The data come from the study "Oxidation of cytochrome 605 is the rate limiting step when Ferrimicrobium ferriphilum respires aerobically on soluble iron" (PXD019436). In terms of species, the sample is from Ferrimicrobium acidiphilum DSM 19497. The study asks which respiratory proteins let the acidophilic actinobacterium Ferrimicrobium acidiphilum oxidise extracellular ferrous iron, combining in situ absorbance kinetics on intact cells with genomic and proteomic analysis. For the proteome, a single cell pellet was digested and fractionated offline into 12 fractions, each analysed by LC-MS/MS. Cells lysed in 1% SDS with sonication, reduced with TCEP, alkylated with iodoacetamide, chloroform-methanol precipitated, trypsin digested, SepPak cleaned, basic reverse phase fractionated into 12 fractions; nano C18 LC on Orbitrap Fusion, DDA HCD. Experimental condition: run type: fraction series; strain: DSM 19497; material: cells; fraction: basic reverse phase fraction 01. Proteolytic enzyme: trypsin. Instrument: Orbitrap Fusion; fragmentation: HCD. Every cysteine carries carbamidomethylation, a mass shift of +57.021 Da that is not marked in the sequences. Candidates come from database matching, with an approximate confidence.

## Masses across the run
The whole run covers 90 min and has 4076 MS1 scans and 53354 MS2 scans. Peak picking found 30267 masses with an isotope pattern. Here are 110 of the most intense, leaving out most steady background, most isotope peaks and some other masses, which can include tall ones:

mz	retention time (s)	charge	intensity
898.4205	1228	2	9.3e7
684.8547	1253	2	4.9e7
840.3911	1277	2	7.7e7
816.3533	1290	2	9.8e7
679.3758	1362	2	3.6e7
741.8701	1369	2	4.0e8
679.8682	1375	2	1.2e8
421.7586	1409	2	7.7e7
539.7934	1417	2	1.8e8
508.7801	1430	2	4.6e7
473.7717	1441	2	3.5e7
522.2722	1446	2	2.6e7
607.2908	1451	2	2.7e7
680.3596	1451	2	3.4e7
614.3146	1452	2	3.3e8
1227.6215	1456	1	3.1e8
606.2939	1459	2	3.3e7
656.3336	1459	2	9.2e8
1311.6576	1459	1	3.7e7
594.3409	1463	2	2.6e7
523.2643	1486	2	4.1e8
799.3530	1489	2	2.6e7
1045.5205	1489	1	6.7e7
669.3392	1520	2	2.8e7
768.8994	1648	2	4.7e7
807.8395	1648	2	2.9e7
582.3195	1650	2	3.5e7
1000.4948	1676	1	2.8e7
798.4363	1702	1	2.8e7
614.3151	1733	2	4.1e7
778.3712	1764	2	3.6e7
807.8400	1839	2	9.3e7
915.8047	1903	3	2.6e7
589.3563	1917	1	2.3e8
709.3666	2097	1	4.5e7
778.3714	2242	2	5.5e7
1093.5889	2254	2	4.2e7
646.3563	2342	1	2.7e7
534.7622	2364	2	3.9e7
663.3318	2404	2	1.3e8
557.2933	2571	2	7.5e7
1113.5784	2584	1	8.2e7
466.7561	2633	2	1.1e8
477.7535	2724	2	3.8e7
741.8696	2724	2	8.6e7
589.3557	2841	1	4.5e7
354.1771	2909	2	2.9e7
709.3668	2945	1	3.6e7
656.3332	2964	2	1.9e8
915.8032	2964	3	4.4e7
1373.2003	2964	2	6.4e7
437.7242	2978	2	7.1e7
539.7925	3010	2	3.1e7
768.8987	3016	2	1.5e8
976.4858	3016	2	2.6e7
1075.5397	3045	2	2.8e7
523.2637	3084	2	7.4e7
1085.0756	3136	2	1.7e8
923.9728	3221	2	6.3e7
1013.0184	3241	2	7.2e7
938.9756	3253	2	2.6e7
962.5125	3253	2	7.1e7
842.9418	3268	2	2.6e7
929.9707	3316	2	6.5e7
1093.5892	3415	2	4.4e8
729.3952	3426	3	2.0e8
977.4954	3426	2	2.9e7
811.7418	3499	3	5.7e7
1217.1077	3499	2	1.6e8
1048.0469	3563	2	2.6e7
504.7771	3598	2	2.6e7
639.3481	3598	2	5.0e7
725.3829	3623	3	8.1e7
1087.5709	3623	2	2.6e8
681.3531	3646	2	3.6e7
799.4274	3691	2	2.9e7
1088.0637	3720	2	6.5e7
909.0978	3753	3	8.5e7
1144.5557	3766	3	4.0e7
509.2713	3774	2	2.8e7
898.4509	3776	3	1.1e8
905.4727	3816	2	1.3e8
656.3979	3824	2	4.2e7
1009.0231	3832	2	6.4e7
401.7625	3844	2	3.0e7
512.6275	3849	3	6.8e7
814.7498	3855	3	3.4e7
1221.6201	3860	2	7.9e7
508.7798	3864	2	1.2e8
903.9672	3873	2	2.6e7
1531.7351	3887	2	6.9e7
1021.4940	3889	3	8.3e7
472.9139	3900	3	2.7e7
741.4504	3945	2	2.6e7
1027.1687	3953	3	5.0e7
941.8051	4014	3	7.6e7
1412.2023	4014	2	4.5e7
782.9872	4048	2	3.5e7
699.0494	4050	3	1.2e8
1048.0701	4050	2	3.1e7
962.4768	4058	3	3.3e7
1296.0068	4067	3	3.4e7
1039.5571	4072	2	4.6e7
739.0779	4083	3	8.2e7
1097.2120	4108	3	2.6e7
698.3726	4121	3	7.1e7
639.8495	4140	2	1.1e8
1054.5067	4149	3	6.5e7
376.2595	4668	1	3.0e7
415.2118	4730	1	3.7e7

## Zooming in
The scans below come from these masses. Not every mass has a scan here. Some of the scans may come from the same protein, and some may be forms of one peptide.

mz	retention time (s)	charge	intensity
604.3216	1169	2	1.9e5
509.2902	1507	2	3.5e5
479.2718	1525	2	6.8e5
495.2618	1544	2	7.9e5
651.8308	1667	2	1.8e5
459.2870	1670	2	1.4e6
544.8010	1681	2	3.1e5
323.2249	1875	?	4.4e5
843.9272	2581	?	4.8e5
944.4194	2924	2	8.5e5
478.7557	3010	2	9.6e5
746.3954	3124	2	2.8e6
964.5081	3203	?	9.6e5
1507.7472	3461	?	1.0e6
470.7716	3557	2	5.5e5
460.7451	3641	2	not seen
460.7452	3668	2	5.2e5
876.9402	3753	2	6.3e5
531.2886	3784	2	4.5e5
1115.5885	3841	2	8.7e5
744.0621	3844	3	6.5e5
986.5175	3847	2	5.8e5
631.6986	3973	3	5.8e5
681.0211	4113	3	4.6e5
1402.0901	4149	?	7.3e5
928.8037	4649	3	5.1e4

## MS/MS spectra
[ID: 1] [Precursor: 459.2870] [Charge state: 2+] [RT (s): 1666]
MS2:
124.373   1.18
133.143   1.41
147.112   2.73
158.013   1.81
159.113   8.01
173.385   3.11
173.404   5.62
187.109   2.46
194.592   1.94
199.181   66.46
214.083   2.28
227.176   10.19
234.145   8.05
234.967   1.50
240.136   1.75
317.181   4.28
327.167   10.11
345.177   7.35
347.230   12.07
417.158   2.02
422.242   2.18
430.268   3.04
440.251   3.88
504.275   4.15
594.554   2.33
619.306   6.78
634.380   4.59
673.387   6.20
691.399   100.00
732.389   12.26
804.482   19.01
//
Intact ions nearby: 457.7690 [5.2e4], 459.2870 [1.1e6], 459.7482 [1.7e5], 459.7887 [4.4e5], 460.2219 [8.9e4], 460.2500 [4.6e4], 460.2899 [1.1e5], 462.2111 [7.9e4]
Assignments:
  147.112 y1
  234.145 y2
  347.230 y3
  634.380 y6
  691.399 y7
  804.482 y8
  227.176 b2
  673.387 y7-H2O
  440.251 b5-H2O
  199.181 a2
  345.177 internal IGSS
ID: LIGSSILSK
Match probability: 0.99

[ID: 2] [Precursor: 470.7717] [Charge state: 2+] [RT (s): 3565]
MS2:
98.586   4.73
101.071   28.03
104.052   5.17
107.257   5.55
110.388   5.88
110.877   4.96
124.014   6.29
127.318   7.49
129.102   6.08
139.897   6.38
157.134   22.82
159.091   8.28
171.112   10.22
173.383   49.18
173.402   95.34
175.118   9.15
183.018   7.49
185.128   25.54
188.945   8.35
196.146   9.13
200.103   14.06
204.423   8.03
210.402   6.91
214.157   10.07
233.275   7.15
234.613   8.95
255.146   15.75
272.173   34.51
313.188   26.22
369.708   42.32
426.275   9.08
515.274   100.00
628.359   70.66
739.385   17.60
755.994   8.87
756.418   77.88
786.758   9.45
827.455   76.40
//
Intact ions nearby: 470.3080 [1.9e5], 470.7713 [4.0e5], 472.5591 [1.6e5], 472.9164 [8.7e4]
Assignments:
  175.118 y1
  272.173 y2
  515.274 y4
  628.359 y5
  756.418 y6
  827.455 y7
  185.128 b2
  313.188 b3
  426.275 b4
  255.146 y2-NH3
  739.385 y6-NH3
  157.134 a2
  171.112 internal LG
  200.103 internal AQ
  101.071 immonium Q
  159.091 immonium W
ID: IAQLGWPR
Match probability: 0.99

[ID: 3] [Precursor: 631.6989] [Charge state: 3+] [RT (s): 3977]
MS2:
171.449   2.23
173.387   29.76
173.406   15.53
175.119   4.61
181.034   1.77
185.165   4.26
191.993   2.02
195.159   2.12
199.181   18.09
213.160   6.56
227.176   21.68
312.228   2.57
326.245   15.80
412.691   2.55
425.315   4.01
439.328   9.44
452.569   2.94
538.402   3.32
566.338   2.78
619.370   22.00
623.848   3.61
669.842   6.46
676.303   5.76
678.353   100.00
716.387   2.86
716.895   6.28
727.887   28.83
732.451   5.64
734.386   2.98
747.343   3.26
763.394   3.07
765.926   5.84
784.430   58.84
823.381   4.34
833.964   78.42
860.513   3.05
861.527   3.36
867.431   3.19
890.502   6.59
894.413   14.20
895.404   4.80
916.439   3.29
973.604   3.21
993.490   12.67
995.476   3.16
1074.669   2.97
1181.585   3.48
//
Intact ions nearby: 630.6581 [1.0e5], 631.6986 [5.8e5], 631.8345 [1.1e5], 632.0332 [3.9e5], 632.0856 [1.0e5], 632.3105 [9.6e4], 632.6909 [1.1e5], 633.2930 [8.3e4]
Assignments:
  175.119 y1
  678.353 y12^2
  727.887 y13^2
  784.430 y14^2
  833.964 y15^2
  890.502 y16^2
  227.176 b2
  326.245 b3
  439.328 b4
  538.402 b5
  669.842 y12-NH3^2
  199.181 a2
  185.165 internal LV-CO
  213.160 internal LV
  312.228 internal VLV
  425.315 internal LVLV
ID: LLVLVPGDRVELGIEDR
Match probability: 0.90

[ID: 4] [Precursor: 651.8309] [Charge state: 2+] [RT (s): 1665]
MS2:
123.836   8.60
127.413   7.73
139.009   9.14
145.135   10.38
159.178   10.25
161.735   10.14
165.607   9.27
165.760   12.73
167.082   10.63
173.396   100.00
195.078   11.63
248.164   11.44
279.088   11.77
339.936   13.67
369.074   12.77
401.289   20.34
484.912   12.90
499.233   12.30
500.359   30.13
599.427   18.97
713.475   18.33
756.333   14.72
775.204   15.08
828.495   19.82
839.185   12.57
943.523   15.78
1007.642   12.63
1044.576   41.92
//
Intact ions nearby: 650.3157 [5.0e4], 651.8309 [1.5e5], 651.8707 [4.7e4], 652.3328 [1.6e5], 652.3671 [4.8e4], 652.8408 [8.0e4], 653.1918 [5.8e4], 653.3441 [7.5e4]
Assignments:
  401.289 y3
  500.359 y4
  599.427 y5
  713.475 y6
  828.495 y7
  943.523 y8
  1044.576 y9
ID: EETDDNVVILR
Match probability: 0.99

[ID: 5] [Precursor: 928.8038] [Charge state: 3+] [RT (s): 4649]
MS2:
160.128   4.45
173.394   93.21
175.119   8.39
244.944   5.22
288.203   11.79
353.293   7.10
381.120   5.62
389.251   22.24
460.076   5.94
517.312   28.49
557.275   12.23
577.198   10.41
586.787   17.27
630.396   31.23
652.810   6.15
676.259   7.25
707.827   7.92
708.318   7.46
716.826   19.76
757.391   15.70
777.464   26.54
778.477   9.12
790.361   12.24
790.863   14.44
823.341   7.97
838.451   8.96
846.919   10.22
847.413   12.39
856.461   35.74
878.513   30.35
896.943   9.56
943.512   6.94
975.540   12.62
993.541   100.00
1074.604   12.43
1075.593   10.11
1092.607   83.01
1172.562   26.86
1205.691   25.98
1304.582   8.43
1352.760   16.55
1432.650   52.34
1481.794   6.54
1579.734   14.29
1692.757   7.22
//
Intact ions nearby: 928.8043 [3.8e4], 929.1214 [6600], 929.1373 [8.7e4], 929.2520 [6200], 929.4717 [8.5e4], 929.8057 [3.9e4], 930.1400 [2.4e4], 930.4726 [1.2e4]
Assignments:
  175.119 y1
  288.203 y2
  389.251 y3
  517.312 y4
  630.396 y5
  777.464 y6
  878.513 y7
  993.541 y8
  1092.607 y9
  1205.691 y10
  1352.760 y11
  1481.794 y12
  557.275 b6
  757.391 b8
  856.461 b9
  1172.562 b12
  1432.650 b14
  1579.734 b15
  975.540 y8-H2O
  1074.604 y9-H2O
  1075.593 y9-NH3
  838.451 b9-H2O
ID: APGTMVSIVSNDMEFLVDTFLQTIR
Match probability: 0.95

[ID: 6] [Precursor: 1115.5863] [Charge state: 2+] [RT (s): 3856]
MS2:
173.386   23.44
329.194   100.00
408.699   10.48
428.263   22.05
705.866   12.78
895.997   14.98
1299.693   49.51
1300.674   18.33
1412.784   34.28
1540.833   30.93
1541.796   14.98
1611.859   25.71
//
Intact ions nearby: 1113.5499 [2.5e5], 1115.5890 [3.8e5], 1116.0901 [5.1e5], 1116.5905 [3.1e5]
Assignments:
  329.194 y3
  428.263 y4
  1299.693 y12
  1412.784 y13
  1540.833 y14
  1611.859 y15
ID: EFLTQAQIDSQISDLLVPGR
Match probability: 0.90

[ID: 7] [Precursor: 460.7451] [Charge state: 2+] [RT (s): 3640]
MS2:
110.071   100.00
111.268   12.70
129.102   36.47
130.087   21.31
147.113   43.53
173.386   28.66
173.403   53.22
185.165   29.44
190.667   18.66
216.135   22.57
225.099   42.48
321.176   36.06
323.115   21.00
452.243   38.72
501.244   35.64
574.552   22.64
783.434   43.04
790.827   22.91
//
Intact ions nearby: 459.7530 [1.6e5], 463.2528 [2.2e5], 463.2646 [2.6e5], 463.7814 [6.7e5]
Assignments:
  147.113 y1
  321.176 y3
  783.434 y7
  225.099 b2
  501.244 b4
  129.102 y1-H2O
  130.087 y1-NH3
  216.135 y2-H2O
  110.071 immonium H
ID: HSYLVSSK
Match probability: 0.99

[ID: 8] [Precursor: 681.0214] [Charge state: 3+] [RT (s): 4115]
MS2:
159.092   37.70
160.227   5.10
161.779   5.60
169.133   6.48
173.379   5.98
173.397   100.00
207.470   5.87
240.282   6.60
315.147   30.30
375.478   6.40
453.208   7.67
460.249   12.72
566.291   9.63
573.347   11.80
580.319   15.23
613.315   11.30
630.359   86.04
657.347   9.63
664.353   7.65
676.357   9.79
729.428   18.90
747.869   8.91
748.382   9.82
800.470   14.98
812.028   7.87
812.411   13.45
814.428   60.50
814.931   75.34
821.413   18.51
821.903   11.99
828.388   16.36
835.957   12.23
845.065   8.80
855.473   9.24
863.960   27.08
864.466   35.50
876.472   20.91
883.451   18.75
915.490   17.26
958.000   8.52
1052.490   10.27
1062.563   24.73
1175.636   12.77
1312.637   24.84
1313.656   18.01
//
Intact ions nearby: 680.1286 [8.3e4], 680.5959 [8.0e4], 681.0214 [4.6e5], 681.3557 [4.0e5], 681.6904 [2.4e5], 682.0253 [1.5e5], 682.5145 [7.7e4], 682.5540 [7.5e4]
Assignments:
  460.249 y4
  630.359 y6
  729.428 y7
  800.470 y8
  915.490 y9
  1062.563 y10
  1175.636 y11
  814.428 y15^2
  863.960 y16^2
  315.147 b3
  1312.637 b12
  453.208 internal SVEH
  159.092 immonium W
  814.931 y15^2 M+1
  864.466 y16^2 M+1
ID: GAWVSVEHLFDAVGIDVAR
Match probability: 0.99

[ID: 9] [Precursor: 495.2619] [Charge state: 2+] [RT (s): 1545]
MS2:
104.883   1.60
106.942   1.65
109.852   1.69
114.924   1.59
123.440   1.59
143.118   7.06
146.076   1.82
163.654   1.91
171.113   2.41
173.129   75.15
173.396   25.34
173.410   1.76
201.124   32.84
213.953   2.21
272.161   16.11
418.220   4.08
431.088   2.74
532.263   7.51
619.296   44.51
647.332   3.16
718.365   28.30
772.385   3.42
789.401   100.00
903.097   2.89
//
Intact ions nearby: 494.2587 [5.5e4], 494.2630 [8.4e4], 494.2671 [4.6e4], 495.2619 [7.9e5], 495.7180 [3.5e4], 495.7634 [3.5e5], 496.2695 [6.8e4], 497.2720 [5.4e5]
Assignments:
  418.220 y3
  532.263 y4
  619.296 y5
  718.365 y6
  789.401 y7
  201.124 b2
  272.161 b3
  173.129 a2
  143.118 internal AV-CO
  171.113 internal AV
ID: SIAVSNWGR
Match probability: 0.99

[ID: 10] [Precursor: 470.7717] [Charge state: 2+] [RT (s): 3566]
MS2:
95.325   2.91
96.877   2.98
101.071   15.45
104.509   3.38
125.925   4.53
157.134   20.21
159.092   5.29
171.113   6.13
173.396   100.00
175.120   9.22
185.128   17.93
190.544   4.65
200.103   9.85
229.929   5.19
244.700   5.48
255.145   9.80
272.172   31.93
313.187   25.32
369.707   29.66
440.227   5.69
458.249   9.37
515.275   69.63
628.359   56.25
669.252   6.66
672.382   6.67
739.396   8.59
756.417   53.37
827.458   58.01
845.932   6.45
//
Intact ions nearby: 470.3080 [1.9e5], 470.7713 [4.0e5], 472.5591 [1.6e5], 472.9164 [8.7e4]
Same precursor as scan 2 and at about the same time. Recurring here: that scan's b2, b3, y1, y2, y4, y5, y6 and y7.
Assignments:
  175.120 y1
  272.172 y2
  458.249 y3
  515.275 y4
  628.359 y5
  756.417 y6
  827.458 y7
  185.128 b2
  313.187 b3
  255.145 y2-NH3
  739.396 y6-NH3
  157.134 a2
  171.113 internal LG
  200.103 internal AQ
  101.071 immonium Q
  159.092 immonium W
ID: IAQLGWPR
Match probability: 0.99

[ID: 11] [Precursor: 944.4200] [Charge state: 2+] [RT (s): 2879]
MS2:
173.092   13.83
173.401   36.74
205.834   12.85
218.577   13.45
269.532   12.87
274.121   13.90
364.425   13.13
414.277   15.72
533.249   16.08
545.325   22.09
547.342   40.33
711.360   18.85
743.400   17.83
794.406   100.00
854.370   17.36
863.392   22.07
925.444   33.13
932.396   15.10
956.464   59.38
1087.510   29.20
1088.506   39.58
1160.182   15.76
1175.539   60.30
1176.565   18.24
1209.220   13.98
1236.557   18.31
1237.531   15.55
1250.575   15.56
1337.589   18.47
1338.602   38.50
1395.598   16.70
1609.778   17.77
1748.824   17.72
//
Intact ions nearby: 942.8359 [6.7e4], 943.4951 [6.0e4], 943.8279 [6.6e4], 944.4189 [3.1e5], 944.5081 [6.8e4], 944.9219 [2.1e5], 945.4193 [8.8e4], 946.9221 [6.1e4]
Assignments: none
ID: not identified

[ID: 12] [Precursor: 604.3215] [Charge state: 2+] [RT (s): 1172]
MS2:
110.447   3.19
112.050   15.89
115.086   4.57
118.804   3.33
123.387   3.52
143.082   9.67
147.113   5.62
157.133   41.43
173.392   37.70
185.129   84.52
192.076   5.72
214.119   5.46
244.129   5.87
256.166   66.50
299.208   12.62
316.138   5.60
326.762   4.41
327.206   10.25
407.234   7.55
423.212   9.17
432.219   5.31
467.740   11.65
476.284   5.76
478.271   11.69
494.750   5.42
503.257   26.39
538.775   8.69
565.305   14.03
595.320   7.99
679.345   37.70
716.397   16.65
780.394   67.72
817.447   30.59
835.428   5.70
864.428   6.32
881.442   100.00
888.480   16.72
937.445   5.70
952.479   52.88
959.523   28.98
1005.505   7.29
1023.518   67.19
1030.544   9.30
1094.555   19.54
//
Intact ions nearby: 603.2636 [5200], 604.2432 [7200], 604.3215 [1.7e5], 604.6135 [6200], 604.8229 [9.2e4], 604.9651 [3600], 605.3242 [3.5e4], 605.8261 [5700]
Assignments:
  147.113 y1
  407.234 y3
  478.271 y4
  565.305 y5
  679.345 y6
  780.394 y7
  881.442 y8
  952.479 y9
  1023.518 y10
  1094.555 y11
  185.129 b2
  256.166 b3
  327.206 b4
  716.397 y7-CH4SO
  817.447 y8-CH4SO
  432.219 y8-H2O^2
  888.480 y9-CH4SO
  467.740 y9-H2O^2
  959.523 y10-CH4SO
  1005.505 y10-H2O
  503.257 y10-H2O^2
  538.775 y11-H2O^2
  157.133 a2
  299.208 a4
  595.320 p-H2O^2
  115.086 internal AA-CO
  143.082 internal AA
  214.119 internal AAA
  244.129 internal AAT
ID: LAAATTNSAM(+15.99)IK
Match probability: 0.99

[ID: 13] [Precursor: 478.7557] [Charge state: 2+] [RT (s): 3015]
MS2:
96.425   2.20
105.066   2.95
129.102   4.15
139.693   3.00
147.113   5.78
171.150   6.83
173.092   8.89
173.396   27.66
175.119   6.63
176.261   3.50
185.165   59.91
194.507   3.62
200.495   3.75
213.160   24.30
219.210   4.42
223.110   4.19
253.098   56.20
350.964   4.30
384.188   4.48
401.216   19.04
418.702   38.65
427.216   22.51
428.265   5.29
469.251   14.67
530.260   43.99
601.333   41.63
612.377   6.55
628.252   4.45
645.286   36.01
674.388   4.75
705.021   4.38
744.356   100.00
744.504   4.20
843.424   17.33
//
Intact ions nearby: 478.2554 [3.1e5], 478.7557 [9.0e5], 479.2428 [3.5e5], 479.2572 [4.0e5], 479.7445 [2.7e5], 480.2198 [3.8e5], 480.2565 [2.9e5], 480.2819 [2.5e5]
Assignments:
  175.119 y1
  401.216 y3
  530.260 y4
  645.286 y5
  744.356 y6
  843.424 y7
  213.160 b2
  384.188 y3-NH3
  185.165 a2
ID: LVVDEPER
Match probability: 0.99

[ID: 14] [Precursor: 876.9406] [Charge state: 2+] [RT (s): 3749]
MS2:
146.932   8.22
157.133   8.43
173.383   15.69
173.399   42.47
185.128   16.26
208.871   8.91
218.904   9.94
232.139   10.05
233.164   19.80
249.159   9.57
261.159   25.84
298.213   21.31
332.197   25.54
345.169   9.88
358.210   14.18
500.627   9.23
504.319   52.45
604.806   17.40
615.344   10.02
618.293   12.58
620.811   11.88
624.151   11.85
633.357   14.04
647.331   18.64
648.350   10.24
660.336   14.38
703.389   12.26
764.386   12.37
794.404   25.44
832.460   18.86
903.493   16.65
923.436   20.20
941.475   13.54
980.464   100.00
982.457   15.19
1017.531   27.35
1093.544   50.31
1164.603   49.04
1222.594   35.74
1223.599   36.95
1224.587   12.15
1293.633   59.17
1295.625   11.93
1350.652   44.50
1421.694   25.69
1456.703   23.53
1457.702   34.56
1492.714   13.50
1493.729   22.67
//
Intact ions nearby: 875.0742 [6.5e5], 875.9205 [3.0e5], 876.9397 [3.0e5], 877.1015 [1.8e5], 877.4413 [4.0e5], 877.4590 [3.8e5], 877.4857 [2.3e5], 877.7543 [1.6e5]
Assignments:
  232.139 y2
  647.331 y7
  794.404 y8
  923.436 y9
  980.464 y10
  1093.544 y11
  1222.594 y12
  1293.633 y13
  1350.652 y14
  1421.694 y15
  1492.714 y16
  261.159 b2
  332.197 b3
  660.336 b7
  941.475 b10-H2O
  233.164 a2
  1223.599 y12 M+1
  1493.729 y16 M+1
ID: IFAAGAEIGEFGGMAVGR
Match probability: 0.99
Further peaks fit a co-eluting peptide: AILYEFNADNLTLTR [z=2] - b2 185.128, b3 298.213, y8 903.493, y9 1017.531, y10 1164.603, y12 1456.703

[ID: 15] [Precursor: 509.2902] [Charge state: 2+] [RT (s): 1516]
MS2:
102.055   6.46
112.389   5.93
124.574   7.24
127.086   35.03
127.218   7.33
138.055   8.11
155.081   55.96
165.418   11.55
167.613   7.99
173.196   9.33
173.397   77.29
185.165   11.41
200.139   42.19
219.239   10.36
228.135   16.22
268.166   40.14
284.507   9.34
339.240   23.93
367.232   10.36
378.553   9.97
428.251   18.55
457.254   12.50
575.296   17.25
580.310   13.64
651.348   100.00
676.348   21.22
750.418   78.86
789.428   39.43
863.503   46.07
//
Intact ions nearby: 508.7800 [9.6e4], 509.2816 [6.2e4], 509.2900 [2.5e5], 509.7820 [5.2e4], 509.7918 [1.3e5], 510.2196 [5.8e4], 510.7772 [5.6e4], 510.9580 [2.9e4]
Assignments:
  580.310 y5
  651.348 y6
  750.418 y7
  863.503 y8
  155.081 b2
  268.166 b3
  367.232 b4
  200.139 y2-H2O
  127.086 a2
  339.240 a4
ID: GPLVAQSFAK
Match probability: 0.90

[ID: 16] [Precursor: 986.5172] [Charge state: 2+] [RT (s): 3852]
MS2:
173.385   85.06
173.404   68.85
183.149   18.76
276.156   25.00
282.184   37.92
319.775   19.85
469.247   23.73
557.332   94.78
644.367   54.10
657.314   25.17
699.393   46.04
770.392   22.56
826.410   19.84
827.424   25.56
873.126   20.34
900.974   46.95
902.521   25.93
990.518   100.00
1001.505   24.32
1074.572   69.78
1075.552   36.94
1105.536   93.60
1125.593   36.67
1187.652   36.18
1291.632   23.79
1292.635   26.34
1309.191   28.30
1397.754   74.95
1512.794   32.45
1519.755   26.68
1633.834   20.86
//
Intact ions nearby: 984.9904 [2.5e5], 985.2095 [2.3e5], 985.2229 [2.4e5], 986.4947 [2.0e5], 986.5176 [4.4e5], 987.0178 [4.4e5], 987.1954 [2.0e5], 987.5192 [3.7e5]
Assignments:
  276.156 y3
  557.332 y6
  644.367 y7
  657.314 b6
  770.392 b7
  827.424 b8
ID: LLDEEGIGLTTWSPLASGL
Match probability: 0.90

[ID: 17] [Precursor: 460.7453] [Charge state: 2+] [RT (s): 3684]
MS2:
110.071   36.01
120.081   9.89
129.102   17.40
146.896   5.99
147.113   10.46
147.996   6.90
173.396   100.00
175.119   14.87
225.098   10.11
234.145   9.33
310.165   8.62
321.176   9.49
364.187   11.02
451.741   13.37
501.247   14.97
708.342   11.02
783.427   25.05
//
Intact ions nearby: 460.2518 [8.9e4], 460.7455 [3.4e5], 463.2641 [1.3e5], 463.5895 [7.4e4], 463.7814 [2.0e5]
The same precursor as scan 7. The peaks in common include that scan's b2, b4, y1, y3 and y7.
Assignments:
  147.113 y1
  234.145 y2
  321.176 y3
  783.427 y7
  225.098 b2
  501.247 b4
  129.102 y1-H2O
  451.741 p-H2O^2
  364.187 internal SYL
  110.071 immonium H
ID: HSYLVSSK
Match probability: 0.99

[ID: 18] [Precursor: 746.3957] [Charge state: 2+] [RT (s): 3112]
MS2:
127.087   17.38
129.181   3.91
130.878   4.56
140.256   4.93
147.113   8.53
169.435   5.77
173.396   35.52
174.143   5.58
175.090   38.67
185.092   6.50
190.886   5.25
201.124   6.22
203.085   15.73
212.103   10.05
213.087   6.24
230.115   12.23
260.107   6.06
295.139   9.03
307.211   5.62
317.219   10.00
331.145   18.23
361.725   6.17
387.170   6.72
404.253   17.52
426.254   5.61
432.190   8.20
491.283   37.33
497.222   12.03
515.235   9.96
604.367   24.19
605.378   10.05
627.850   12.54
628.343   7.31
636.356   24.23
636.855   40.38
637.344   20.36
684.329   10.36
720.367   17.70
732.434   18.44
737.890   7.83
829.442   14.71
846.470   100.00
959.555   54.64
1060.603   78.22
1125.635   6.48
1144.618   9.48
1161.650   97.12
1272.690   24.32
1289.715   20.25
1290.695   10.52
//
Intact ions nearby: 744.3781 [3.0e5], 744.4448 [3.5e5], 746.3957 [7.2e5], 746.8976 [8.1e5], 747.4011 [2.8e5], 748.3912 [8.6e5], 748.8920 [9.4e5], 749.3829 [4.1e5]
Assignments:
  147.113 y1
  317.219 y3
  404.253 y4
  491.283 y5
  604.367 y6
  732.434 y7
  846.470 y8
  959.555 y9
  1060.603 y10
  1161.650 y11
  1289.715 y12
  203.085 b2
  331.145 b3
  432.190 b4
  829.442 y8-NH3
  1144.618 y11-NH3
  1272.690 y12-NH3
  636.356 y12-H2O^2
  636.855 y12-NH3^2
  515.235 b5-H2O
  175.090 a2
  737.890 p-NH3^2
  201.124 internal LS
  212.103 internal QT-H2O
  230.115 internal QT
  260.107 internal MQ
ID: AMQTTINQLSSGLK
Match probability: 0.99

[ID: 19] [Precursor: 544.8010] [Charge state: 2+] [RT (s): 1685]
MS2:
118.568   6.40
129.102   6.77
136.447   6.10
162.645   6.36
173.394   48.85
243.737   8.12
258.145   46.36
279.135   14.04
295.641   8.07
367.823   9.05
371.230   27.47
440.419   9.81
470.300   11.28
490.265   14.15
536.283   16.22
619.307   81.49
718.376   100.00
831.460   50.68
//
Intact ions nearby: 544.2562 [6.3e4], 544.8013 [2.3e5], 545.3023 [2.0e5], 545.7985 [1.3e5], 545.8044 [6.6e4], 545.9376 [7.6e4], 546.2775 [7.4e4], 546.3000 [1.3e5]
Assignments:
  490.265 y4
  619.307 y5
  718.376 y6
  831.460 y7
  258.145 b3
  371.230 b4
  470.300 b5
ID: SGLLVEEVSR
Match probability: 0.90

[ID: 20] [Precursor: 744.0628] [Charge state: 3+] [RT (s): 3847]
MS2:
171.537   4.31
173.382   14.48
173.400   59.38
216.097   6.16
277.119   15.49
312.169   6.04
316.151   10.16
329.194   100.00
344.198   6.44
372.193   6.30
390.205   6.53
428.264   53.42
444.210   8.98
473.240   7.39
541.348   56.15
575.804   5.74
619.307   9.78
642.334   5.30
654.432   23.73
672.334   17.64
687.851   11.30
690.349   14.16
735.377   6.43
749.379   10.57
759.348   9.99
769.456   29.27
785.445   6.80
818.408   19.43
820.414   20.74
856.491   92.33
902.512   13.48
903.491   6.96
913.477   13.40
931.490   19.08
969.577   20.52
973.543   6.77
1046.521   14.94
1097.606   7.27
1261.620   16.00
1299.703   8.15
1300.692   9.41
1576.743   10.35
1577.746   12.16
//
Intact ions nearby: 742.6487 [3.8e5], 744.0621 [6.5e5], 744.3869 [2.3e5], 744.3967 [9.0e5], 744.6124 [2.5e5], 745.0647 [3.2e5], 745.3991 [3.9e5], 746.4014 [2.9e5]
The same neutral mass as scan 6, at another charge and at about the same time. Shared peaks include scan 6's y3, y4 and y12.
Assignments:
  329.194 y3
  428.264 y4
  541.348 y5
  654.432 y6
  769.456 y7
  856.491 y8
  969.577 y9
  1299.703 y12
  277.119 b2
  390.205 b3
  619.307 b5
  690.349 b6
  818.408 b7
  931.490 b8
  1046.521 b9
  1261.620 b11
  1576.743 b14
  312.169 y3-NH3
  372.193 b3-H2O
  473.240 b4-H2O
  672.334 b6-H2O
  913.477 b8-H2O
  903.491 a8
  216.097 internal SQ
  316.151 internal IDS
  444.210 internal QIDS
  1577.746 b14 M+1
ID: EFLTQAQIDSQISDLLVPGR
Match probability: 0.99

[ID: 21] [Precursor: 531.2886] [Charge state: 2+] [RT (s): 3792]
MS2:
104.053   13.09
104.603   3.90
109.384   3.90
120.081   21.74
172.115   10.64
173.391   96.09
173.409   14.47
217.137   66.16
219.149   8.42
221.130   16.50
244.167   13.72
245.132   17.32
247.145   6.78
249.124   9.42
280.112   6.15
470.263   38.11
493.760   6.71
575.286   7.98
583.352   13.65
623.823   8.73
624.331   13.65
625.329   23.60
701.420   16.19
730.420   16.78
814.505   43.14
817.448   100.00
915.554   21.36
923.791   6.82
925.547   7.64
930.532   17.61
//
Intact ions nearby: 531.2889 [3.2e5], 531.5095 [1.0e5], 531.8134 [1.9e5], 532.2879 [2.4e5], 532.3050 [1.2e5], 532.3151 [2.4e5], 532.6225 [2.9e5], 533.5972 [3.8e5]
Assignments:
  244.167 y2
  470.263 y4
  583.352 y5
  730.420 y6
  817.448 y7
  930.532 y8
  245.132 b2
  217.137 a2
  104.053 immonium M
  120.081 immonium F
ID: MLSFLPEPK
Match probability: 0.99

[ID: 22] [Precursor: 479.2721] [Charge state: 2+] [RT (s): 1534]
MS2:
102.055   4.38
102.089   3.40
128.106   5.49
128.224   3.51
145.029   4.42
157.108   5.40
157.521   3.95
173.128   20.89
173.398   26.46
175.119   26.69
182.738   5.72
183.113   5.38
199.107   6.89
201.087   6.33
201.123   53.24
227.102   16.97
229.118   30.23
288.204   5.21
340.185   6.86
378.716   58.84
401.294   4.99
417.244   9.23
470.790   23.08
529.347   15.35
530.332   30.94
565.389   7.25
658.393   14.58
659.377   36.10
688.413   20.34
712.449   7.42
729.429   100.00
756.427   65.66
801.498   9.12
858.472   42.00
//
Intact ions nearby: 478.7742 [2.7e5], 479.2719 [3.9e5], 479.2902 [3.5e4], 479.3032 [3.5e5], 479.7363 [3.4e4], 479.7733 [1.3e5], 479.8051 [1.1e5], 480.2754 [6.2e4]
Assignments:
  175.119 y1
  288.204 y2
  401.294 y3
  529.347 y4
  658.393 y5
  729.429 y6
  858.472 y7
  229.118 b2
  157.108 y1-H2O
  201.123 a2
  201.087 internal EA
  102.055 immonium E
ID: VEAEQLLR
Match probability: 0.99

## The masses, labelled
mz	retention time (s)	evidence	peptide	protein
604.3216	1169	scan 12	LAAATTNSAM(+15.99)IK	appA2
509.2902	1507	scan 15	GPLVAQSFAK	echA82
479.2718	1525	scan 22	VEAEQLLR	gdhB
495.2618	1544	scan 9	SIAVSNWGR	appA2
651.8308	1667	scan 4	EETDDNVVILR	echA82
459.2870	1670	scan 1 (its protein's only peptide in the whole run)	LIGSSILSK	qacA3 (rests on one peptide)
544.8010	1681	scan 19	SGLLVEEVSR	gdhB
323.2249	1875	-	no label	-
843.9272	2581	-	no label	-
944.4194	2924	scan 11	no label	-
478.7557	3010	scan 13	LVVDEPER	gdhB
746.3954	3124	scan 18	AMQTTINQLSSGLK	hag
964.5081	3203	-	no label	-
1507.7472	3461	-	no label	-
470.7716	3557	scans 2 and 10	IAQLGWPR	gpr1
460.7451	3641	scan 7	HSYLVSSK	gpr1
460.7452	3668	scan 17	HSYLVSSK	gpr1
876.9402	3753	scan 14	IFAAGAEIGEFGGMAVGR	echA82
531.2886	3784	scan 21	MLSFLPEPK	gdhB
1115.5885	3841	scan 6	EFLTQAQIDSQISDLLVPGR	gdhB
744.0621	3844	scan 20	EFLTQAQIDSQISDLLVPGR	gdhB
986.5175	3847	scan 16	LLDEEGIGLTTWSPLASGL	gpr1
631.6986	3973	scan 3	LLVLVPGDRVELGIEDR	gdhB
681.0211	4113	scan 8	GAWVSVEHLFDAVGIDVAR	gdhB
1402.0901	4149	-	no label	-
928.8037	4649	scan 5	APGTMVSIVSNDMEFLVDTFLQTIR	gdhB

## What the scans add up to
- Scans 2, 7, 10, 16 and 17: 3 peptides of L-glyceraldehyde 3-phosphate reductase (gpr1, A0A0D8FWV0). These scans cover residues 67-82 and 198-216 of its 321 residues.
- Scans 3, 5, 6, 8, 13, 19, 20, 21 and 22: 8 peptides of NAD-specific glutamate dehydrogenase (gdhB, A0A0D8FYP6). These scans cover residues 113-137, 185-192, 379-388, 403-419, 757-765, 931-949, 1387-1394 and 1430-1449 of its 1555 residues.
- Scans 4, 14 and 15: 3 peptides of enoyl-CoA hydratase (echA82, A0A0D8FW71). These scans cover residues 8-18, 58-75 and 197-206 of its 257 residues.
- Scans 9 and 12: 2 peptides of Oligopeptide-binding protein AppA (appA2, A0A0D8FSY8). These scans cover residues 470-478 and 491-502 of its 564 residues.